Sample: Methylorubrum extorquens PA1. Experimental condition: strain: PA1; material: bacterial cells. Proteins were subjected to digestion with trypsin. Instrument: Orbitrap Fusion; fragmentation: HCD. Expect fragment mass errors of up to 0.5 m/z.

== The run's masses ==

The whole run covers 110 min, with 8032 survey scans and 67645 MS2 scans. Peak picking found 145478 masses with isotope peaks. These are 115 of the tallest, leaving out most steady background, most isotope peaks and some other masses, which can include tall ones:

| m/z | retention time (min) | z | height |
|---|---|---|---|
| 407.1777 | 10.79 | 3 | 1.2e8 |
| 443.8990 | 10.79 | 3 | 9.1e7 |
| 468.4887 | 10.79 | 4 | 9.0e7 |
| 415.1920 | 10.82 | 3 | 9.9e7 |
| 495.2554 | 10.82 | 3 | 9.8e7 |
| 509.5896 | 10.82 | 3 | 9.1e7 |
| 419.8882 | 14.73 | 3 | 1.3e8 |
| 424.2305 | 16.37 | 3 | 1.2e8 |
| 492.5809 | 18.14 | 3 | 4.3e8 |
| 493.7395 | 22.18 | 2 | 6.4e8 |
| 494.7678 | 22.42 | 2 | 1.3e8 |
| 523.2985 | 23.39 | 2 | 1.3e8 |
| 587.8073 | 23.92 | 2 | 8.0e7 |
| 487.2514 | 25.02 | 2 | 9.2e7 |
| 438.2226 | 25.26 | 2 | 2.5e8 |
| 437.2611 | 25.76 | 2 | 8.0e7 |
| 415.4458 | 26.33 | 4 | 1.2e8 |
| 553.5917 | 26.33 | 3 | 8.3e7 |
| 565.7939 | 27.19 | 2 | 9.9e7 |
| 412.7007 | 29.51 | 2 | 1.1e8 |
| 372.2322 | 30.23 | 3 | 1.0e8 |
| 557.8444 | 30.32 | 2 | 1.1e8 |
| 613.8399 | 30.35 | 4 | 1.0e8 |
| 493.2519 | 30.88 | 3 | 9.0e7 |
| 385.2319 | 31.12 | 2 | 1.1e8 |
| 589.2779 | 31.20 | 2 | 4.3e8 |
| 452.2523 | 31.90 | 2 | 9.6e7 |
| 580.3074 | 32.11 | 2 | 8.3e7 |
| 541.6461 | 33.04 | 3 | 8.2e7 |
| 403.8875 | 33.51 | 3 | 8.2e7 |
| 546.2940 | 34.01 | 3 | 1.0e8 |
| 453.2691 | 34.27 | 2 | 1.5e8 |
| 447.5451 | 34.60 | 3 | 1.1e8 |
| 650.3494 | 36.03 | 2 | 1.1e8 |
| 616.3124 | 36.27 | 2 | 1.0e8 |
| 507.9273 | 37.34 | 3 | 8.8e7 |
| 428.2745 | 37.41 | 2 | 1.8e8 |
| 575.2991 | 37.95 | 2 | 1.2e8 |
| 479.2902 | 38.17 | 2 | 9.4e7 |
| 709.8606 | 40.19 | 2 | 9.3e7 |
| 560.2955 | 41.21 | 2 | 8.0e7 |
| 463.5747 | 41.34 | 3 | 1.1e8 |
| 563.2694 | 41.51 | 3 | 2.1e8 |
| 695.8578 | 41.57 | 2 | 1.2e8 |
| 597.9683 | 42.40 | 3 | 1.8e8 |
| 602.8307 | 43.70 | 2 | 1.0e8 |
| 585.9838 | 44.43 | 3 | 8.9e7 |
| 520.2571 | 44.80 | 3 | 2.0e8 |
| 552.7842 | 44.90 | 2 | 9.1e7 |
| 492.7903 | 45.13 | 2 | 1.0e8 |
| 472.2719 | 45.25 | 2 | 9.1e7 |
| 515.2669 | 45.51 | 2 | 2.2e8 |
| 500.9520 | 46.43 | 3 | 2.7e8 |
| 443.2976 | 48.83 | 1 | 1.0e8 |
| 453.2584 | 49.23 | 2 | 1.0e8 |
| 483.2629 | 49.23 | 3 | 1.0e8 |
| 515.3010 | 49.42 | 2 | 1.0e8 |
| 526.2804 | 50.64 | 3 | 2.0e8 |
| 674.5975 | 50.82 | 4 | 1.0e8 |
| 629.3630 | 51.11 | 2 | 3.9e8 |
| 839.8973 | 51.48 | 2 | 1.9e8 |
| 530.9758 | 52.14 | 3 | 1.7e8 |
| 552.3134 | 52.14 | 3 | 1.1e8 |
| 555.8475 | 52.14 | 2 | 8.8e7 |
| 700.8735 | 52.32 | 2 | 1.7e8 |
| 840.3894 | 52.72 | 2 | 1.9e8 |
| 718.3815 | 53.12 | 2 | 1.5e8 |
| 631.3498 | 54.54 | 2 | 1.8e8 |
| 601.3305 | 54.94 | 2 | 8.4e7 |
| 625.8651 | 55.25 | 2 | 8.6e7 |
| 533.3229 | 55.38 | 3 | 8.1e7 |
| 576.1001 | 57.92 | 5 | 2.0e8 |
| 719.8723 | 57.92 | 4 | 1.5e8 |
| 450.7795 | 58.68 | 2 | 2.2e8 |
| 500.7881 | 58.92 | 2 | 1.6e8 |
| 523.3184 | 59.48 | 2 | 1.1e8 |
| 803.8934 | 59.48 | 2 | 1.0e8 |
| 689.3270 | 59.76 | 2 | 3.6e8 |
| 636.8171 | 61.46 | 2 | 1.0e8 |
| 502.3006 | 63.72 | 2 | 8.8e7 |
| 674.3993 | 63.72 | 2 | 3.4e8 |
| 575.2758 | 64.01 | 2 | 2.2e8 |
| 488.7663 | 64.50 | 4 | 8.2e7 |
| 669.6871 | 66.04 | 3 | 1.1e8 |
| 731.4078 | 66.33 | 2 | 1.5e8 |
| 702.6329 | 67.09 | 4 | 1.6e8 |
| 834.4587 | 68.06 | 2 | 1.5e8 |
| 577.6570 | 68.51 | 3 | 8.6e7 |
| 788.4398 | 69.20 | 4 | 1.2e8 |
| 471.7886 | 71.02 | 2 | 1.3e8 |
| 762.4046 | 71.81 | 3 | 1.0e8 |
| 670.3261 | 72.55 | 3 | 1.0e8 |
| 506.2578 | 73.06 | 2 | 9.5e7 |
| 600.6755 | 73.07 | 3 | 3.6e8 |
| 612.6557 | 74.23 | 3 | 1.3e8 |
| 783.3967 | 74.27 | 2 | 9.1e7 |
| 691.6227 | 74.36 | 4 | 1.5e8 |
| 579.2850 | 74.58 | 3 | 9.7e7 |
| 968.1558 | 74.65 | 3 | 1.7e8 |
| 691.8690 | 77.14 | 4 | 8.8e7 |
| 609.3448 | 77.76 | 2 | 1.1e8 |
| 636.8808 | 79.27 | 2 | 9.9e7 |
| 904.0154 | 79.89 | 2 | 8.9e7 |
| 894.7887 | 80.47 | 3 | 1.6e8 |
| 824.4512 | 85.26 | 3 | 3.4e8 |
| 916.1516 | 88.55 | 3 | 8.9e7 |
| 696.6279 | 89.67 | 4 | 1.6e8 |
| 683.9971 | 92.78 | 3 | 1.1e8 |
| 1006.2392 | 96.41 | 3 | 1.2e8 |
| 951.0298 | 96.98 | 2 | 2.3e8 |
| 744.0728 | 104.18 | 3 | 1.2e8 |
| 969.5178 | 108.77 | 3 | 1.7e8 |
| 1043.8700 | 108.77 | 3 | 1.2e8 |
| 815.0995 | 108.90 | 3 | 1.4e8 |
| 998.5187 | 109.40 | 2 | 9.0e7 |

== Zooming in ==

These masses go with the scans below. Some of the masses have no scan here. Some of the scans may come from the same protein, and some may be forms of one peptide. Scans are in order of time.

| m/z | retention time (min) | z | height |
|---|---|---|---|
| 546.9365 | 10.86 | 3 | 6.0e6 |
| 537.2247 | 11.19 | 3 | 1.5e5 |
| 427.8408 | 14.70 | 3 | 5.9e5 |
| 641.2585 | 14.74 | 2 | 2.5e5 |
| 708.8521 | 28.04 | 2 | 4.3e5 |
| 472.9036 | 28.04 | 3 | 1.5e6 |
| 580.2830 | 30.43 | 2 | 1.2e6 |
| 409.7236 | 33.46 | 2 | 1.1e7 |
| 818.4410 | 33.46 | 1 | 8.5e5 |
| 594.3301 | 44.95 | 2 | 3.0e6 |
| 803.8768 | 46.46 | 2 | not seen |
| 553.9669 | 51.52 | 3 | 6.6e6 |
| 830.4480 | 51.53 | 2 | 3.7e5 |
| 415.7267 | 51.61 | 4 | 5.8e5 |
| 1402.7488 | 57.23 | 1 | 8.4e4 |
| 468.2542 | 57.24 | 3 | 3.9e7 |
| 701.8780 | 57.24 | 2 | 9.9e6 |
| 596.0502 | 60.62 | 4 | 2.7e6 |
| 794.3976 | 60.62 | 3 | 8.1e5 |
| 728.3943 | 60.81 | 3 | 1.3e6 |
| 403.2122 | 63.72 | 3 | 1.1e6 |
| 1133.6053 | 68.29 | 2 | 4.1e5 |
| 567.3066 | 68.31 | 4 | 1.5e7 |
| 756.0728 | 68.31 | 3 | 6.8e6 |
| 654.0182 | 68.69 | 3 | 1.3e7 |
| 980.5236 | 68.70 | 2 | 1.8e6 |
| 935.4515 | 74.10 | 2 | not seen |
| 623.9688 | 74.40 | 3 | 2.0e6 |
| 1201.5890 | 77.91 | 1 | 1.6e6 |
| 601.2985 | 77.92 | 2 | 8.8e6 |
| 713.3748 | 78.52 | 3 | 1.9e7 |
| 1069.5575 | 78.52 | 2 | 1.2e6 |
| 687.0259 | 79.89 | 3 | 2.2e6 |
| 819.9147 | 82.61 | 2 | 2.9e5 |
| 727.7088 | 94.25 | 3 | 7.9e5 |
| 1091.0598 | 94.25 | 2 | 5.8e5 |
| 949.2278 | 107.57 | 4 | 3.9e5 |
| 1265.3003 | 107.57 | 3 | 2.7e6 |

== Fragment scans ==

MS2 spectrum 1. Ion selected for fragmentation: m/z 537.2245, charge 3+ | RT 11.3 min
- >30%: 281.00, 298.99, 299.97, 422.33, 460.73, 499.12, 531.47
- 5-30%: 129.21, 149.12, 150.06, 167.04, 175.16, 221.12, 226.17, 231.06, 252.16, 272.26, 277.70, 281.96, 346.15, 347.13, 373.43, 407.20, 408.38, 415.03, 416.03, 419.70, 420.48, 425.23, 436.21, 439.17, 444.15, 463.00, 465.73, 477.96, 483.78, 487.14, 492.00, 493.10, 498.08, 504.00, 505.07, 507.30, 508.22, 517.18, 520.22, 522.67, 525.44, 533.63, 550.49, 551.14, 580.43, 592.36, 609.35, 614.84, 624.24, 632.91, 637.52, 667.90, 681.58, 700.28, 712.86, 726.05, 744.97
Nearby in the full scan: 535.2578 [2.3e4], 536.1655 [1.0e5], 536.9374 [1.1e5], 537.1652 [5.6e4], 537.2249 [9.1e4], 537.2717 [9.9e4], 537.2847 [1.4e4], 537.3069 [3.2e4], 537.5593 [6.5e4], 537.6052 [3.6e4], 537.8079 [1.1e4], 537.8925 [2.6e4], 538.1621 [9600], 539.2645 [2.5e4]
Best hit: DDDFGGGDRGDRGDR (confidence 98%)
Peak identities:
ion	m/z
y12^3 or b12^3	422.33
y14^3	499.12
y13^3	460.73
b3	346.15
y1	175.16
b2	231.06

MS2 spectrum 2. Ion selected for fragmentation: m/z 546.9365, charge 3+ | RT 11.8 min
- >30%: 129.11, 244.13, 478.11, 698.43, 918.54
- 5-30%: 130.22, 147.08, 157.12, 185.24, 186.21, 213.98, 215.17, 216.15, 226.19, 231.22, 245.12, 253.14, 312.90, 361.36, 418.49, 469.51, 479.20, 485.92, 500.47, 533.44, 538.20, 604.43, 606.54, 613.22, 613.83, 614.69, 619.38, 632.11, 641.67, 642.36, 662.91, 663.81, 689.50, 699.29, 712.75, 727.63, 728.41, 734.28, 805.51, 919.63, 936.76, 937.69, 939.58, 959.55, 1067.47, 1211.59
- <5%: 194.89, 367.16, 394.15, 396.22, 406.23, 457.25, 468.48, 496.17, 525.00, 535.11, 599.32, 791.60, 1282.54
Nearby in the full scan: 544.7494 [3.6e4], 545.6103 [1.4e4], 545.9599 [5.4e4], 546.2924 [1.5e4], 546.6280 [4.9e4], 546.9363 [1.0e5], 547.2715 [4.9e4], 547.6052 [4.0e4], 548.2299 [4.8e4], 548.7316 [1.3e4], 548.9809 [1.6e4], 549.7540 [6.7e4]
Best hit: ALGAAADASHADRQER (confidence 50%)
Peak identities:
ion	m/z
b8	641.67
b11	936.76
y14^3	485.92
b13^2	604.43
b2	185.24

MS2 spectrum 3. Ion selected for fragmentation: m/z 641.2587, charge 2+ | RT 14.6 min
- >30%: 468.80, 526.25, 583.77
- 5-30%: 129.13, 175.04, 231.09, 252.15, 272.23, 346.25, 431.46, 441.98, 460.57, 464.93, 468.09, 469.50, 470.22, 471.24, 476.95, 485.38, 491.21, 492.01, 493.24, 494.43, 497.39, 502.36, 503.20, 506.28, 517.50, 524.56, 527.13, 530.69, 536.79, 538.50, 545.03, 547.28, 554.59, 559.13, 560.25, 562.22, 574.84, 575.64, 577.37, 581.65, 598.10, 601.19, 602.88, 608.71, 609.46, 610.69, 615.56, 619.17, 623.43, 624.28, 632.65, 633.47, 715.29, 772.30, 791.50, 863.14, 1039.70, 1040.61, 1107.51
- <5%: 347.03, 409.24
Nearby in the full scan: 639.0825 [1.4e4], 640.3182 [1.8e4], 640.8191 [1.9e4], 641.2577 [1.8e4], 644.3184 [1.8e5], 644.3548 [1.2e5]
Relative to scan 1, the neutral mass is about 328.15 Da lighter. The peaks in common include that scan's b2, b3 and y1.
Best hit: DDDFGGGDRGDR (confidence 99%)
Peak identities:
ion	m/z
y9^2	468.80
y10^2	526.25
y11^2	583.77
prec-H2O^2	632.65
y1	175.04
y8-NH3	772.30
b4	493.24
b11	1107.51
y4-H2O	485.38
y7-NH3	715.29
y10-H2O^2	517.50
b3	346.25
y2-H2O	272.23
b2	231.09

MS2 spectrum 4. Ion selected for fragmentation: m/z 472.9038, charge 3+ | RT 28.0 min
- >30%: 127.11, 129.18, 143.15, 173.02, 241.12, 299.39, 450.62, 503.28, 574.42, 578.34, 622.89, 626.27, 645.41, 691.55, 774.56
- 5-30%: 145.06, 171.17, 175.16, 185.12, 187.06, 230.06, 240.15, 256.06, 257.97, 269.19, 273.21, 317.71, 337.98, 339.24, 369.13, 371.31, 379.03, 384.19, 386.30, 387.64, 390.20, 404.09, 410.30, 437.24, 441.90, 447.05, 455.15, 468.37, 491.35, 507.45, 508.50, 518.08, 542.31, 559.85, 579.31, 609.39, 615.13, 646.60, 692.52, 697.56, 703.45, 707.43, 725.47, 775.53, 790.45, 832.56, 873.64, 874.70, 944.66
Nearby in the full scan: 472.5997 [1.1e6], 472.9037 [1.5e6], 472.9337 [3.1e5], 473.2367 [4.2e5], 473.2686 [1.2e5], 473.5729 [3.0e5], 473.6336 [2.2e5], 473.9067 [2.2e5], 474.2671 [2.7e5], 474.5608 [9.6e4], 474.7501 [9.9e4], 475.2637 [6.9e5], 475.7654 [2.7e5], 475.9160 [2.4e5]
Best hit: GDGGDAAVEAAVKEK (confidence 99%)
Peak identities:
ion	m/z
y7	774.56
b2	173.02
y5	574.42
y6	645.41
y1-H2O	129.18
y4	503.28
y13^2	622.89
y8	873.64
y10^2	508.50
y8^2	437.24
a2	145.06
b6-H2O	455.15
y3	404.09
y6+i	646.60
y7+i	775.53
y9	944.66
b5-H2O	384.19
y3-H2O	386.30
y8+i	874.70
b12^2	507.45
b3	230.06
b4-H2O	269.19
y7^2	387.64

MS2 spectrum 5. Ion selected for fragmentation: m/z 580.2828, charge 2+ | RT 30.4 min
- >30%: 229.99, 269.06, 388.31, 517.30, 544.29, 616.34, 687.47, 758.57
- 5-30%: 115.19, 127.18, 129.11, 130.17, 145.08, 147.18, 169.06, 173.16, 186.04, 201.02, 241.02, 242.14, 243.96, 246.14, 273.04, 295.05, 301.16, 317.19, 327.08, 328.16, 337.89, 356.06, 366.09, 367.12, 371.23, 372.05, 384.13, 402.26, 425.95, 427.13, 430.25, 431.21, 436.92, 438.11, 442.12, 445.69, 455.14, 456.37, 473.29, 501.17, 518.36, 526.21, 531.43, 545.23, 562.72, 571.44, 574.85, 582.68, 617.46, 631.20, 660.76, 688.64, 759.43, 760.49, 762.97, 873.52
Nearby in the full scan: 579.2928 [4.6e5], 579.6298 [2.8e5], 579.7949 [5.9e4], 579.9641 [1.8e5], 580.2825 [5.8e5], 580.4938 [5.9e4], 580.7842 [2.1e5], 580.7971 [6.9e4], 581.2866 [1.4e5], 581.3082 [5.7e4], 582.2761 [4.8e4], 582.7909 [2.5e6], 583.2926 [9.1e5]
Against scan 4, the neutral mass is about 257.14 Da lighter. Shared peaks include scan 4's b2 and b3. Moved by the same mass: that scan's y3 to 147.18 (y1 here), y4 to 246.14 (y2 here), y5 to 317.19 (y3 here), y6 to 388.31 (y4 here), y7 to 517.30 (y5 here).
Best hit: GDGGDAAVEAAVK (confidence 99%)
Peak identities:
ion	m/z
y7	687.47
y6	616.34
y8	758.57
b7	544.29
b3	229.99
y5	517.30
y4	388.31
b4-H2O	269.06
y7+i	688.64
y9	873.52
prec-H2O^2	571.44
b2	173.16
y1-H2O	129.11
b5-H2O	384.13
b5	402.26
y1	147.18
a2	145.08
y2	246.14
b7-H2O	526.21
y6+i	617.46
b6-H2O	455.14
y5+i	518.36
y3	317.19
b6	473.29

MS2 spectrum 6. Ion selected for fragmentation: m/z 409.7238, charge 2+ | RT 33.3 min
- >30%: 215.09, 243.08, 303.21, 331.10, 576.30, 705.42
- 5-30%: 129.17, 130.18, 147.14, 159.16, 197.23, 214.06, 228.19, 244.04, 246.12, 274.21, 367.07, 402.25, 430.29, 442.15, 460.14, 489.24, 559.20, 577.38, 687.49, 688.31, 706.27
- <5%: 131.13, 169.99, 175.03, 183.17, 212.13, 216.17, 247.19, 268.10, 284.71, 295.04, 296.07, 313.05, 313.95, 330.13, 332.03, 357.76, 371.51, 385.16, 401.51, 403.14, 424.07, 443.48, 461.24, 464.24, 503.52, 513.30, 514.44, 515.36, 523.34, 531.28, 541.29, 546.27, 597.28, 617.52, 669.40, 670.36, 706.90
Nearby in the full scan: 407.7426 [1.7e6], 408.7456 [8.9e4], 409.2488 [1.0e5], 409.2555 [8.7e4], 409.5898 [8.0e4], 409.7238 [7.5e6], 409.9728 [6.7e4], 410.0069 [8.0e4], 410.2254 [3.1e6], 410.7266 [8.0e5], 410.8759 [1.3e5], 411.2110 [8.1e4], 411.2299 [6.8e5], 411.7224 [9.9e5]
Best hit: IESWGVK (confidence 99%)
Peak identities:
ion	m/z
y5	576.30
a2	215.09
y6	705.42
y3	303.21
b2	243.08
y1-H2O	129.17
y1	147.14
y5+i	577.38
y6+i	706.27
y2	246.12
y4	489.24
Imm-W	159.16
y2-H2O	228.19
b3	330.13

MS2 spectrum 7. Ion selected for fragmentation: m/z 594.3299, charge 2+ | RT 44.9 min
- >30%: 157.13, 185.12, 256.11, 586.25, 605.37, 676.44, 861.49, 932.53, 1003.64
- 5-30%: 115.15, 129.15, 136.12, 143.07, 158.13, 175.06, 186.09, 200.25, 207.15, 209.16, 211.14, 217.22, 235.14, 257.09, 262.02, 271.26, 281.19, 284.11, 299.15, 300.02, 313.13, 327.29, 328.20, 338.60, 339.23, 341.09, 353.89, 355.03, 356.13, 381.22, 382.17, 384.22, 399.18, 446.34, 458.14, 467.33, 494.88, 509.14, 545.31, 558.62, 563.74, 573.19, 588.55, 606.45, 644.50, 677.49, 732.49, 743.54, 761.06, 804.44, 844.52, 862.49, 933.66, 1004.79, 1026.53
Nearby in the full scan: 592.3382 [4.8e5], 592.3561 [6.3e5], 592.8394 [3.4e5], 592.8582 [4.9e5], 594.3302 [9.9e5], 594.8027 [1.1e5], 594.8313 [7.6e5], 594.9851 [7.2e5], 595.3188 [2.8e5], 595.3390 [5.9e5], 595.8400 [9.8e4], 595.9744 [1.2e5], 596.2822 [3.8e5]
Best hit: AIAAGQAPFVSR (confidence 99%)
Peak identities:
ion	m/z
y5	605.37
a2	157.13
y8	861.49
b2	185.12
y10	1003.64
y6	676.44
b3	256.11
y9	932.53
prec-NH3^2	586.25
b4	327.29
y10+i	1004.79
y5+i	606.45
y7	804.44
y8+i	862.49
y9+i	933.66
y1	175.06
y6+i	677.49
a4	299.15
b5	384.22

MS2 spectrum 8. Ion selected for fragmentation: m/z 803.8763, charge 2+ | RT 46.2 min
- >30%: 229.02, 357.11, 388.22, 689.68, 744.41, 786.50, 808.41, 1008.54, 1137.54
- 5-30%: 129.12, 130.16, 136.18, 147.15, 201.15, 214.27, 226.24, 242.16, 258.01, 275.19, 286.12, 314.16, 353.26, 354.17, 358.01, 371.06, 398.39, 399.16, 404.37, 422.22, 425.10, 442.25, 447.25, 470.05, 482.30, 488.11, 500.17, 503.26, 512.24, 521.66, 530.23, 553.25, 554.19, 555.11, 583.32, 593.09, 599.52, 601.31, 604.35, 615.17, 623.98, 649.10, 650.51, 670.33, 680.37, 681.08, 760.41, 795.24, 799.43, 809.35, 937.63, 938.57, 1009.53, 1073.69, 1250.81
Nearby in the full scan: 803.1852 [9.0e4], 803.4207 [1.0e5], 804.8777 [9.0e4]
Best hit: VEQLEAEPSAMM(+15.99)QK (confidence 80%); or VEQLEAEPSAM(+15.99)MQK (confidence 20%)
Too few site-determining ions to place the modification firmly.
Peak identities (best match):
ion	m/z
y7	808.41
b3	357.11
y9	1008.54
y10	1137.54
y12^2	689.68
b2	229.02
y7+i	809.35
a2	201.15
y2	275.19
b6	670.33
y1-H2O	129.12
y9+i	1009.53
a4	442.25
y4	553.25
b3+i	358.01
y1	147.15
y3	422.22
b7	799.43

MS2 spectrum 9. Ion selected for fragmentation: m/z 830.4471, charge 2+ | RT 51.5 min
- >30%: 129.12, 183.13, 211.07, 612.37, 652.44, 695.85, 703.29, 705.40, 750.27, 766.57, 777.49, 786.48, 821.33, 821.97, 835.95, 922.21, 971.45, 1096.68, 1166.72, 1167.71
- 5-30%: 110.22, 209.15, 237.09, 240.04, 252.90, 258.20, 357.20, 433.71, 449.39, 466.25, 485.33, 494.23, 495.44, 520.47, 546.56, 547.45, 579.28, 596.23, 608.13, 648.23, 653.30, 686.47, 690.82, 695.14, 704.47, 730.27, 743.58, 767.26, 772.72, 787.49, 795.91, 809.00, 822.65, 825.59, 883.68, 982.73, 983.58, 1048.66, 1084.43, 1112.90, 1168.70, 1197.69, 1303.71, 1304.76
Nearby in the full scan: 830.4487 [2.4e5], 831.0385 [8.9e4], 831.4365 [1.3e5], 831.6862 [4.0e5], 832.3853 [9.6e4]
Best hit: EKVHALTDRFPIYA (confidence 99%)
Peak identities:
ion	m/z
y11^2	652.44
y10	1166.72
y10+i	1167.71
y6	766.57
prec-H2O^2	821.33
y8	982.73
b3	357.20
b2	258.20
b4	494.23
a4	466.25
y8+i	983.58
b5-H2O	547.45
y11	1303.71
b10	1197.69
Imm-H	110.22

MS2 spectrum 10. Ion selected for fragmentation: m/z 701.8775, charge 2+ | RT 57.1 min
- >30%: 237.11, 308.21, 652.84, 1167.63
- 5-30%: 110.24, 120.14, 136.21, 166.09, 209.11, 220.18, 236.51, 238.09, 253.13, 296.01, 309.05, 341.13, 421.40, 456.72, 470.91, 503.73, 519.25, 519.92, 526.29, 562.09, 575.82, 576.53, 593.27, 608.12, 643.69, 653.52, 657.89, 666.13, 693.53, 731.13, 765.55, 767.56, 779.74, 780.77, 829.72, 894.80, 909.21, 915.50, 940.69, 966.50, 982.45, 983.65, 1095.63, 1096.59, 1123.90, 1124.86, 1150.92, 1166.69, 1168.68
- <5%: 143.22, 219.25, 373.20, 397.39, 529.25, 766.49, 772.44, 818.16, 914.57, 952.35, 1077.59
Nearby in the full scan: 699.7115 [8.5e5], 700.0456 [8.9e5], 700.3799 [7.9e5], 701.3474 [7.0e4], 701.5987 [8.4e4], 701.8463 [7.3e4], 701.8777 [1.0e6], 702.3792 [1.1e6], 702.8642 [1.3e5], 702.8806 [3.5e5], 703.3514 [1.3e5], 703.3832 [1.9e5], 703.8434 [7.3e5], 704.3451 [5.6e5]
Against scan 9, the neutral mass is about 257.14 Da lighter. Shared peaks include scan 9's y8 and y10. Moved by the same mass: that scan's b4 to 237.11 (b2 here).
Best hit: VHALTDRFPIYA (confidence 99%)
Peak identities:
ion	m/z
b2	237.11
b3	308.21
y10	1166.69
y9	1095.63
y8	982.45
a2	209.11
y2	253.13
Imm-Y	136.21
y5-NH3	593.27
y8+i	983.65
b10^2	575.82
b4	421.40
Imm-F	120.14
Imm-H	110.24
y9-H2O	1077.59
b2-H2O	219.25

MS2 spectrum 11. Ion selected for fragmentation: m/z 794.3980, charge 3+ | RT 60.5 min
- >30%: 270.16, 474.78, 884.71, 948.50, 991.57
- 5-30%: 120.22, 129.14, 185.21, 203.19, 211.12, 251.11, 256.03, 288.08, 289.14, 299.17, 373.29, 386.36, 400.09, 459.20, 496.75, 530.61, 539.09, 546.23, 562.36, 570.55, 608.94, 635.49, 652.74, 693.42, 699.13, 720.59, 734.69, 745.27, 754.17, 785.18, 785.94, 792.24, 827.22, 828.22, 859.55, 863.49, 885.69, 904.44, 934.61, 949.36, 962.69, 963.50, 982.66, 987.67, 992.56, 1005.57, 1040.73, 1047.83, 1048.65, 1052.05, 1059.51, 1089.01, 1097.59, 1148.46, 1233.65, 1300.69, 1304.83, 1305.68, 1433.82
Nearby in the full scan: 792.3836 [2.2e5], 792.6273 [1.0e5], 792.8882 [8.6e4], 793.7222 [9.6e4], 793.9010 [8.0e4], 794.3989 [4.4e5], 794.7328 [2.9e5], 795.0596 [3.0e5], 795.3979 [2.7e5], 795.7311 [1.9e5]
Best hit: FMTVRVEQLEAEPSAMMQKR (confidence 99%)
Peak identities:
ion	m/z
b8	991.57
y8^2	474.78
y8	948.50
y8+i	949.36
a8	963.50
b8+i	992.56
b8^2	496.75
b11	1304.83
b12	1433.82
y4	562.36
b10	1233.65
y5	693.42
b7	863.49
y18^2	1052.05
b11+i	1305.68
a2	251.11
b5	635.49
y9-H2O	1059.51

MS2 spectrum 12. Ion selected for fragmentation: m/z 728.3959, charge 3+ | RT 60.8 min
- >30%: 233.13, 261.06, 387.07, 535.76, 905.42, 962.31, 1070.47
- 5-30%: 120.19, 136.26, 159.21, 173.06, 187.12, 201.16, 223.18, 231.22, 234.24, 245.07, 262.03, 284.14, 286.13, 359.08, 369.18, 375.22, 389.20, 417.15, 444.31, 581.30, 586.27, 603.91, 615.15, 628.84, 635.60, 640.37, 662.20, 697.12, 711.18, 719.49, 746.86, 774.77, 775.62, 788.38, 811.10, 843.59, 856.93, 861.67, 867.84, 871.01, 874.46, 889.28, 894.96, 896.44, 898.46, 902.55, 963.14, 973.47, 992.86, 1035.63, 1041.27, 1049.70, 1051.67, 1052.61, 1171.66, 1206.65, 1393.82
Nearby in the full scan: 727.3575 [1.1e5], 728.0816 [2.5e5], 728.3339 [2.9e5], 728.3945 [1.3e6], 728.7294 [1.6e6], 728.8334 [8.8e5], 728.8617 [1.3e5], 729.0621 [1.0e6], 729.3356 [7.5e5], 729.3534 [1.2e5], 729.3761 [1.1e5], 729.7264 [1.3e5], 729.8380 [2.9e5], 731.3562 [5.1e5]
Best hit: LFNPYGVMLVNPEKHPTVK (confidence 99%)
Peak identities:
ion	m/z
y16^2 or b8-NH3	905.42
a2	233.13
y17^2	962.31
b2	261.06
Imm-F	120.19
y16^3	603.91
y15^2	856.93
y9	1049.70
y4	444.31
y12^2	697.12
y5	581.30
b3	375.22
y14^2	774.77
b15-H2O^2	861.67
Imm-Y	136.26
y13^2	746.86

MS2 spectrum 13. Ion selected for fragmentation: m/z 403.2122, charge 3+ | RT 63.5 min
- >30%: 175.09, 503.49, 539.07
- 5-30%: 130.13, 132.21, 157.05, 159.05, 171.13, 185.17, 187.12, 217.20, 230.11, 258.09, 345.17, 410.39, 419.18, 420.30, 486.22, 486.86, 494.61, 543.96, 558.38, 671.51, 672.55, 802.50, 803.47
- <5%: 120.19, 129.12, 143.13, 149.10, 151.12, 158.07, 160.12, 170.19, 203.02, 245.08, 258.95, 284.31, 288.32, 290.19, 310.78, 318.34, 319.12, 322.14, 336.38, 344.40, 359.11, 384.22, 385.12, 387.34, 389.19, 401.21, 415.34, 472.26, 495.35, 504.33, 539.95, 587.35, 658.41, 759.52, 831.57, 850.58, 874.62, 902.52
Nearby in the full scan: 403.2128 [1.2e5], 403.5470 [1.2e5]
Best hit: MAWMLRPFR (confidence 99%)
Peak identities:
ion	m/z
y8^2	539.07
y7^2	503.49
y1	175.09
y6^2	410.39
Imm-W	159.05
y6-NH3	802.50
y3	419.18
y5-NH3	671.51
y6-NH3+i	803.47
y3+i	420.30
y5-NH3+i	672.55
b2	203.02
Imm-F	120.19
b3	389.19
y2	322.14
y4^2	288.32

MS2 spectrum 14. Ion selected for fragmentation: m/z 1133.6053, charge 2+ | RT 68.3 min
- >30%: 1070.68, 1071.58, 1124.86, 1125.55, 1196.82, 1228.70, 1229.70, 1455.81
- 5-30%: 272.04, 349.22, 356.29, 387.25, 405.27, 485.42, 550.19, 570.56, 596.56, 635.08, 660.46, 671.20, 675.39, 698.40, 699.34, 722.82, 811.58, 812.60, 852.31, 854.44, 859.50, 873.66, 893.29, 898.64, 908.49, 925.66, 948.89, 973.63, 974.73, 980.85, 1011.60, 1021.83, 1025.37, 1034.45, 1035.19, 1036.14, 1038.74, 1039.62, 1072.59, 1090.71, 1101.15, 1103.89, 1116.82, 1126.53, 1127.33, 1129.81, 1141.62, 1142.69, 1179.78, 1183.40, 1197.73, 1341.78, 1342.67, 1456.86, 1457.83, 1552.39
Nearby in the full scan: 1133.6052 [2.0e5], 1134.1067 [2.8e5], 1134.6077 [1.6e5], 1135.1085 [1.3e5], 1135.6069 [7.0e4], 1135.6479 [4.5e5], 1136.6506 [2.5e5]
Best hit: KAHFTLLNISAPPAAVAEMER (confidence 99%)
Peak identities:
ion	m/z
y10	1070.68
b11	1196.82
y10+i	1071.58
y14	1455.81
prec-H2O^2	1124.86
y12	1228.70
y14+i	1456.86
b7	811.58
b8	925.66
b9	1038.74
y13	1341.78
y11	1141.62
b11+i	1197.73
y11+i	1142.69
b6	698.40
y13+i	1342.67
b8-NH3	908.49
y9	973.63
b11-NH3	1179.78
y8-NH3	859.50
y9+i	974.73

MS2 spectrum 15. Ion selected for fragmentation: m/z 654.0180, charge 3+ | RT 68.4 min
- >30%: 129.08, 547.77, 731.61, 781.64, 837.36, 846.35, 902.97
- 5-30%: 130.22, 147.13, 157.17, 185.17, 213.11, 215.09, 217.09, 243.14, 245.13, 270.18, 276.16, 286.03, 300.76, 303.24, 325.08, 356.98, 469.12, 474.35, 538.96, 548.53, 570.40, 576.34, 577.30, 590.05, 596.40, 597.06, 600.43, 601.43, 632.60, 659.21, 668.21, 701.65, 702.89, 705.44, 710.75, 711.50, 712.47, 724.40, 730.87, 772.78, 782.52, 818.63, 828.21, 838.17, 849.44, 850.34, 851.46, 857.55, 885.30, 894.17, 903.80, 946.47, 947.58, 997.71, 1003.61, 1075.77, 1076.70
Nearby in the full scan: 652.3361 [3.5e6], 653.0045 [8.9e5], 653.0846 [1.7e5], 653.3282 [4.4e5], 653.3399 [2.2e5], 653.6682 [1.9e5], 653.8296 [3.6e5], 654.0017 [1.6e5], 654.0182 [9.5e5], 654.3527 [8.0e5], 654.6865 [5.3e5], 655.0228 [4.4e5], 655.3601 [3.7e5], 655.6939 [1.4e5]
Relative to scan 6, the neutral mass is about 1141.60 Da heavier. Shared peaks include scan 6's y1, y3, y5 and y6.
Best hit: GVIETGGGTIEKIESWGVK (confidence 99%)
Peak identities:
ion	m/z
y15^2	781.64
y16^2	846.35
y17^2	902.97
a2 or y1-H2O	129.08
y14^2	730.87
b2	157.17
b3	270.18
y8	946.47
b10	885.30
y1	147.13
y5	576.34
y6	705.44
y3	303.24
y4^2	245.13

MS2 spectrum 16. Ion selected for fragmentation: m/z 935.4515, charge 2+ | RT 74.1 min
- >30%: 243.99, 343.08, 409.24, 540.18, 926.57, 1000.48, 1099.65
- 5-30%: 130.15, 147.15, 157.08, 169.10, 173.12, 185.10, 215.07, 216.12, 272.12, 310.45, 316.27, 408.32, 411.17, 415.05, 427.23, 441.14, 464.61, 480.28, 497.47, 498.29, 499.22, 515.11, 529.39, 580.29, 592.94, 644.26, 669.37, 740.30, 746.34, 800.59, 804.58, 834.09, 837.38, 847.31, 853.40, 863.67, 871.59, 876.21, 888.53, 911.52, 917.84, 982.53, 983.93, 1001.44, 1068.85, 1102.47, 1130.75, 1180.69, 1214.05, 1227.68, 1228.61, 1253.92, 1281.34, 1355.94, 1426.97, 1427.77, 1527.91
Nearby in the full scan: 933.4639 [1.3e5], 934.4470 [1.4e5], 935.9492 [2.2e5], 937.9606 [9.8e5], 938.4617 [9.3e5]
Best hit: QDVTAQQVETMVETYK (confidence 99%)
Peak identities:
ion	m/z
prec-H2O^2	926.57
b2	243.99
y9	1099.65
y8	1000.48
b3	343.08
y4	540.18
b8-NH3 or y7-H2O	853.40
y1	147.15
b5-NH3	498.29
b4-NH3	427.23
y2	310.45
y10	1227.68
y13	1527.91
y8+i	1001.44
y1-NH3	130.15
b9-NH3 or y8-H2O	982.53
y11	1355.94
y3	411.17
y7 or y15^2	871.59
b5	515.11
b5-H2O	497.47
y12+i	1427.77
y10+i	1228.61
y12	1426.97

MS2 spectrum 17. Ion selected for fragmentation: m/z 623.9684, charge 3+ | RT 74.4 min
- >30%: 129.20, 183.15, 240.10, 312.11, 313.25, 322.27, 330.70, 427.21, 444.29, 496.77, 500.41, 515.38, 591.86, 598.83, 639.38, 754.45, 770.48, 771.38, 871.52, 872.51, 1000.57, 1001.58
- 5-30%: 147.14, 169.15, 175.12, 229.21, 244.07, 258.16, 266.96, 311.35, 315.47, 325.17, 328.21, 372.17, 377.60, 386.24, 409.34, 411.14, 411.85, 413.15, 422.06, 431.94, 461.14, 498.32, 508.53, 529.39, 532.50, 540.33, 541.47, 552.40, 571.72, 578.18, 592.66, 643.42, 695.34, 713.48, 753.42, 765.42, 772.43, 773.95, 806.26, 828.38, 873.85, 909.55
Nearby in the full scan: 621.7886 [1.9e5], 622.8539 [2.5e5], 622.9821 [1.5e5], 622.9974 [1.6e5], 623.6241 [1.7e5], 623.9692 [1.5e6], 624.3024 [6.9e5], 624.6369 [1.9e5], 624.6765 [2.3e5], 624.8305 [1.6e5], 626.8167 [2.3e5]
The same neutral mass as scan 16, at another charge and at about the same time. Recurring here: that scan's b2, b5, y1, y4 and y8.
Best hit: QDVTAQQVETMVETYK (confidence 99%)
Peak identities:
ion	m/z
y5	639.38
y8	1000.57
y7	871.52
y1-H2O	129.20
y8+i	1001.58
y6	770.48
b7-NH3	754.45
b9^2	500.41
b5	515.38
b4-NH3 or b8-H2O^2	427.21
b4	444.29
b7-H2O or y6-NH3	753.42
y4	540.33
b5-NH3	498.32
b3-H2O	325.17
b2	244.07
b6	643.42
y1	147.14

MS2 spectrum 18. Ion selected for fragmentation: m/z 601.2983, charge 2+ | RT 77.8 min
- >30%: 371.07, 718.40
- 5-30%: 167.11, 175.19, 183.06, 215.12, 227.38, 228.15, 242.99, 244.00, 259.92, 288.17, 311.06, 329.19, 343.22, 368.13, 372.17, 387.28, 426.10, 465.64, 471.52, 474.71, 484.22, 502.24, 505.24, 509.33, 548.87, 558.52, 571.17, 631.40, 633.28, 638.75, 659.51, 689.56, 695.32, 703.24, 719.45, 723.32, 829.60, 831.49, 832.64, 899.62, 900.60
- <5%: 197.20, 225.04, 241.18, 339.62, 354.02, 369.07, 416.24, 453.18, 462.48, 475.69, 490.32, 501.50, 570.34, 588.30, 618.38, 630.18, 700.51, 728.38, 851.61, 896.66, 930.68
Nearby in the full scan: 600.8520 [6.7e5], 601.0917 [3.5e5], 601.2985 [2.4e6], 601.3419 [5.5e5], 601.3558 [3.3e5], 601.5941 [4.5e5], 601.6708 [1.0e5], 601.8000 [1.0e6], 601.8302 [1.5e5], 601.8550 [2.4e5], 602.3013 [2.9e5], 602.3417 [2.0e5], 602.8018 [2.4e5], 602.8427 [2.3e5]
Best hit: (-17.03)-QMQISEDVLR (confidence 99%)
Peak identities:
ion	m/z
y6	718.40
b3	371.07
y6+i	719.45
y5	631.40
b2	242.99
y7	831.49
y4	502.24
b3+i	372.17
a3	343.22
y3	387.28
y7+i	832.64
y2	288.17
b4	484.22
a2	215.12
y1	175.19
b5	571.17
b3-NH3	354.02
y7^2	416.24
b2-H2O	225.04

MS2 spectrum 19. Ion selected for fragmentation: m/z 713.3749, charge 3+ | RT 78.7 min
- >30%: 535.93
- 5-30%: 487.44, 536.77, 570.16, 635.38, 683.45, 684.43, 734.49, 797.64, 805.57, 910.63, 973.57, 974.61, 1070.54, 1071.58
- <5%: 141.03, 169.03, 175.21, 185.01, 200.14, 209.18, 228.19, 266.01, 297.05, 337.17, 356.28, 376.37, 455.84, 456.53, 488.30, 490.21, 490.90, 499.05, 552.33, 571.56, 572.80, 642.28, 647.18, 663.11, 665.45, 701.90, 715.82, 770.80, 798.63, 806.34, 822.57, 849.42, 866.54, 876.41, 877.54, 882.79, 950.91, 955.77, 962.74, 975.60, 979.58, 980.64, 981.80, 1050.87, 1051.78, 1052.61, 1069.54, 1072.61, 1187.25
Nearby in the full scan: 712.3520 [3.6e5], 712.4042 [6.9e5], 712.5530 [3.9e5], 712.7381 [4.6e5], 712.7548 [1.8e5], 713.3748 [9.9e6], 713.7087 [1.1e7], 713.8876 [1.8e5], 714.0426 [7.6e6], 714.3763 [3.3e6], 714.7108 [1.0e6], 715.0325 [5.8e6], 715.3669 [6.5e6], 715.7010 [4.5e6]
Relative to scan 14, the neutral mass is about 128.09 Da lighter. The peaks in common include scan 14's y9 and y10. Moved by the same mass: scan 14's b7 to 683.45 (b6 here), b8 to 797.64 (b7 here), b9 to 910.63 (b8 here).
Best hit: AHFTLLNISAPPAAVAEMER (confidence 99%)
Peak identities:
ion	m/z
y10^2	535.93
y9^2	487.44
b7	797.64
y10	1070.54
y10+i	1071.58
b6	683.45
y9	973.57
y9+i	974.61
y5	635.38
y6	734.49
b6+i	684.43
y7	805.57
b8	910.63
b7+i	798.63
y1	175.21
y8	876.41
b9-H2O	979.58
b2	209.18
b3	356.28
b5-H2O	552.33
y11^2	571.56
y8+i	877.54

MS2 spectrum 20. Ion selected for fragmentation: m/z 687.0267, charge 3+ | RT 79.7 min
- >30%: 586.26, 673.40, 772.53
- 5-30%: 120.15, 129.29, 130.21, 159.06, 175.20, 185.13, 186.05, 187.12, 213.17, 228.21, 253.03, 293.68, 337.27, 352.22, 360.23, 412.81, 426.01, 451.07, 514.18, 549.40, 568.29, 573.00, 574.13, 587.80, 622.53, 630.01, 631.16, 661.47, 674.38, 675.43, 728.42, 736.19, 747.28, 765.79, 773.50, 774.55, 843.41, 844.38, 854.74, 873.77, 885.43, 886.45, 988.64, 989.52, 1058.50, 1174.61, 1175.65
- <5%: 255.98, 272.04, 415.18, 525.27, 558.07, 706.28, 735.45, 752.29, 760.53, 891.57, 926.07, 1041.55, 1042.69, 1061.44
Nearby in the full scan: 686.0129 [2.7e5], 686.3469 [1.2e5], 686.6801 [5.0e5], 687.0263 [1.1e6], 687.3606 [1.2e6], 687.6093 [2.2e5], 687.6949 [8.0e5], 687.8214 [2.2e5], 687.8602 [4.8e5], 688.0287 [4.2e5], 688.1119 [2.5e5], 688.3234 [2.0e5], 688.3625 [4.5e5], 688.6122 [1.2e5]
Best hit: VKEGQAFIDWLVSPEGQR (confidence 99%)
Peak identities:
ion	m/z
y6	673.40
y7	772.53
y5	586.26
y5^2	293.68
b10^2	587.80
y6+i	674.38
Imm-W	159.06
Imm-F	120.15
y7+i	773.50
y3	360.23
y8	885.43
b9	988.64
b10	1174.61
y6^2	337.27
b2	228.21
y1	175.20
y5-H2O	568.29
b10+i	1175.65
b5-NH3	525.27
b7	760.53

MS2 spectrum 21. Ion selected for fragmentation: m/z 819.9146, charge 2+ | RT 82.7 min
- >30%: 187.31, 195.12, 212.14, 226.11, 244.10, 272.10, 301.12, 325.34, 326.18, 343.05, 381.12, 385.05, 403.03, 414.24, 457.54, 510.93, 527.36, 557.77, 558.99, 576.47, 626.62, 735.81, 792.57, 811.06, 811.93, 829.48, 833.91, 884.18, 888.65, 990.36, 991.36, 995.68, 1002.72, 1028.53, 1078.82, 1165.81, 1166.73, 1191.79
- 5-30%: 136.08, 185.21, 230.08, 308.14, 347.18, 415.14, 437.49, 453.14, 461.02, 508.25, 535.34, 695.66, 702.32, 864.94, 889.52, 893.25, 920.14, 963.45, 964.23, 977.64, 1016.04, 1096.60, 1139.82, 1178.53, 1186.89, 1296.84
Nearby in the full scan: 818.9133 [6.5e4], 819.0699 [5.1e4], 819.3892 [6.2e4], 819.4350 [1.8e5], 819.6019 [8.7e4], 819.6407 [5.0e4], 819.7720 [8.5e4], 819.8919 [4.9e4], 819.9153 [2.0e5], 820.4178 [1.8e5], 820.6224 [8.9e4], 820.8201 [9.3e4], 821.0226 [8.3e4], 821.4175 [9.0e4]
Best hit: QDVMYNDFVLIGPK (confidence 99%)
Peak identities:
ion	m/z
prec-H2O^2	811.06
y3	301.12
b2 or y2	244.10
b3	343.05
y6	626.62
y8	888.65
y10	1165.81
y9	1002.72
b2-H2O or y2-H2O	226.11
y4	414.24
y5	527.36
y8+i	889.52
Imm-Y	136.08
y11	1296.84

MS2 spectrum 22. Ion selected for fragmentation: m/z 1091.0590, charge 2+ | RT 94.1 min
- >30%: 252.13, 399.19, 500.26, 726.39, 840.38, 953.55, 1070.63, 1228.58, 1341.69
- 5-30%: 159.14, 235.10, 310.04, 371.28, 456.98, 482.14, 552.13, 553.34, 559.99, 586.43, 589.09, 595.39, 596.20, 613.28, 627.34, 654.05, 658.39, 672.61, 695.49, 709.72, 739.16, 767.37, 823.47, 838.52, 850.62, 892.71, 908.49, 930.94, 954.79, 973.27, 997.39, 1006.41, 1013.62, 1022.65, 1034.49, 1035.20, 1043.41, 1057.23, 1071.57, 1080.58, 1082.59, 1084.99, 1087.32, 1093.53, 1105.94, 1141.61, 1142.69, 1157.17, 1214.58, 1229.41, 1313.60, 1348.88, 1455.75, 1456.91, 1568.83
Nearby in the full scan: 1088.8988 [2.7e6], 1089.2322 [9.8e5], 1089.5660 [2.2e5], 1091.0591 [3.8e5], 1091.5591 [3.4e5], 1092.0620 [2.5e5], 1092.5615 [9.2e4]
Compared with scan 19, this peptide measures about 43.00 Da heavier. The peaks in common include scan 19's y10. Moved by the same mass: that scan's b2 to 252.13, b3 to 399.19, b6 to 726.39, b7 to 840.38, b8 to 953.55.
Best hit: (+43.01)-AHFTLLNISAPPAAVAEMER (confidence 90%)
Peak identities:
ion	m/z
y10	1070.63
y12	1228.58
b7	840.38
b8	953.55
b2	252.13
y13	1341.69
b4	500.26
b3	399.19
b6	726.39
b5	613.28
y15	1568.83
b5-H2O	595.39
b4-H2O	482.14
y10+i	1071.57
a3	371.28
y12+i	1229.41
b7-NH3	823.47
b10-H2O	1093.53
y11	1141.61
y11+i	1142.69
b2-NH3	235.10
b9-H2O	1022.65
y19^2	1034.49
y14	1455.75

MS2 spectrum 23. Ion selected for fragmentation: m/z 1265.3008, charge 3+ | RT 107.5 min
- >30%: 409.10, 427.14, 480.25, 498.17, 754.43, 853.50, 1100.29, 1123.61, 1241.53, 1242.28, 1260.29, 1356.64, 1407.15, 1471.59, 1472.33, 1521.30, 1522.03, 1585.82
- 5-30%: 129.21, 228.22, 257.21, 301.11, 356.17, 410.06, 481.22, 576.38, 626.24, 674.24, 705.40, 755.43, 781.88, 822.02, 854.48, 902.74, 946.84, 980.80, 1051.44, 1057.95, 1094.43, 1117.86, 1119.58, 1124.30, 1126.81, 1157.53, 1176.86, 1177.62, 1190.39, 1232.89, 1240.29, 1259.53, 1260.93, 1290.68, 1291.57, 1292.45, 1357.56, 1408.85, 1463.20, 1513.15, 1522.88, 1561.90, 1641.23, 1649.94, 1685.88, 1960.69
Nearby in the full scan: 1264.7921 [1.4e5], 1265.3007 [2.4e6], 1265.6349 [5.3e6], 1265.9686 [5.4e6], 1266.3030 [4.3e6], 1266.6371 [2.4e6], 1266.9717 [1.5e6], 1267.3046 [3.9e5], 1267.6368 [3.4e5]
Compared with scan 15, the neutral mass is about 1833.85 Da heavier. Recurring here: scan 15's y5, y6 and y17^2.
Best hit: (-17.03)-QDVTAQQVETMVETYKGVIETGGGTIEKIESWGVK (confidence 99%)
Peak identities:
ion	m/z
b4-H2O	409.10
b5-H2O	480.25
b4	427.14
b5	498.17
y27^2	1471.59
y31^3	1123.61
b8	853.50
y25^2	1356.64
b7	754.43
y23^2	1241.53
y26^2	1407.15
y1-H2O	129.21
y5	576.38
b8+i	854.48
y24^2	1290.68
y17^2	902.74
b4-H2O+i	410.06
prec-H2O^3	1259.53
y15	1561.90
y33^3	1190.39
b7+i	755.43
y19^2	980.80
y22^2	1176.86
b17^2 or y8	946.84
y6	705.40
b6	626.24
y2-H2O	228.22
y12^2	674.24

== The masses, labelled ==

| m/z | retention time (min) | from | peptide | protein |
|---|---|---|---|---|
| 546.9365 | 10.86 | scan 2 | ALGAAADASHADRQER (only a guess) | P-type Cu(+) transporter (A0A2N9AQS6), if the peptide is right |
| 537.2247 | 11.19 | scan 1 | DDDFGGGDRGDRGDR | rpsF |
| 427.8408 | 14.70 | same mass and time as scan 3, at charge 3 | DDDFGGGDRGDR | rpsF |
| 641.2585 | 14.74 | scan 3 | DDDFGGGDRGDR | rpsF |
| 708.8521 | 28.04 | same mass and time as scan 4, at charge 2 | GDGGDAAVEAAVKEK | glyA |
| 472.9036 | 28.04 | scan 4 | GDGGDAAVEAAVKEK | glyA |
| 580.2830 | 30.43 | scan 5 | GDGGDAAVEAAVK | glyA |
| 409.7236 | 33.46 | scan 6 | IESWGVK | rpsF |
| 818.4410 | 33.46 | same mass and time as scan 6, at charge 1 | IESWGVK | rpsF |
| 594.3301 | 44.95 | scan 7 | AIAAGQAPFVSR | modB |
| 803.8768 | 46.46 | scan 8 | VEQLEAEPSAMM(+15.99)QK (site uncertain) | rpsF |
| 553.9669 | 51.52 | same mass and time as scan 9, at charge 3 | EKVHALTDRFPIYA | glyA |
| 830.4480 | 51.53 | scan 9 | EKVHALTDRFPIYA | glyA |
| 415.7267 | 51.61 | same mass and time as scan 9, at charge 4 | EKVHALTDRFPIYA | glyA |
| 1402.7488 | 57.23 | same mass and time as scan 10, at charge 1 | VHALTDRFPIYA | glyA |
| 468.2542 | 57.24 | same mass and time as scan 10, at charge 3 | VHALTDRFPIYA | glyA |
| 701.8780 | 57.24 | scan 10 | VHALTDRFPIYA | glyA |
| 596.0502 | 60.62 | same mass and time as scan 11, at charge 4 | FMTVRVEQLEAEPSAMMQKR | rpsF |
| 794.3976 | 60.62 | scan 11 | FMTVRVEQLEAEPSAMMQKR | rpsF |
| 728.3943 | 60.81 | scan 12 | LFNPYGVMLVNPEKHPTVK | modB |
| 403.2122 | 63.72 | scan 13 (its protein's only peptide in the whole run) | MAWMLRPFR | Uncharacterized protein (A0A1S1P059) (rests on one peptide) |
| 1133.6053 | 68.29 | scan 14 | KAHFTLLNISAPPAAVAEMER | rpsF |
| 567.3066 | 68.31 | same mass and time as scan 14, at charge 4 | KAHFTLLNISAPPAAVAEMER | rpsF |
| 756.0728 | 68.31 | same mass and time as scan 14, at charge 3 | KAHFTLLNISAPPAAVAEMER | rpsF |
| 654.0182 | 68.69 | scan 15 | GVIETGGGTIEKIESWGVK | rpsF |
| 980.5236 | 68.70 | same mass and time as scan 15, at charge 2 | GVIETGGGTIEKIESWGVK | rpsF |
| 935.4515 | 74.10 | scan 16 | QDVTAQQVETMVETYK | rpsF |
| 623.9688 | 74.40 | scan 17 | QDVTAQQVETMVETYK | rpsF |
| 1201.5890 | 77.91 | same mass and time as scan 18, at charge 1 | (-17.03)-QMQISEDVLR | rpsF |
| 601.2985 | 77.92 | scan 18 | (-17.03)-QMQISEDVLR | rpsF |
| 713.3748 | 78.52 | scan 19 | AHFTLLNISAPPAAVAEMER | rpsF |
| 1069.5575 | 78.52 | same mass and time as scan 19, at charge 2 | AHFTLLNISAPPAAVAEMER | rpsF |
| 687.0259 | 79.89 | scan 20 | VKEGQAFIDWLVSPEGQR | modB |
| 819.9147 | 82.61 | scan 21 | QDVMYNDFVLIGPK | modB |
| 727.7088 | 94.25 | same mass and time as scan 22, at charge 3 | (+43.01)-AHFTLLNISAPPAAVAEMER | rpsF |
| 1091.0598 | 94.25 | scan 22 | (+43.01)-AHFTLLNISAPPAAVAEMER | rpsF |
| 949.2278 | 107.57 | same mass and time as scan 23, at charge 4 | (-17.03)-QDVTAQQVETMVETYKGVIETGGGTIEKIESWGVK | rpsF |
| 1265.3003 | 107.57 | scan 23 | (-17.03)-QDVTAQQVETMVETYKGVIETGGGTIEKIESWGVK | rpsF |

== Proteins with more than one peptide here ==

- Scans 1, 3, 6, 8, 11, 14, 15, 16, 17, 18, 19, 22 and 23: 11 peptides of Small ribosomal subunit protein bS6 (rpsF, A9W8G4, Methylorubrum extorquens). These scans cover residues 12-46, 57-107 and 125-139 of its 151 residues.
- Scans 4, 5, 9 and 10: 4 peptides of Serine hydroxymethyltransferase (glyA, A9VYW6, Methylorubrum extorquens). These scans cover residues 408-434 of its 434 residues.
- Scans 7, 12, 20 and 21: 4 peptides of Molybdate or tungstate transport (modB, A0A2N9AQE1, Methylorubrum extorquens). These scans cover residues 102-115, 132-143 and 219-255 of its 275 residues.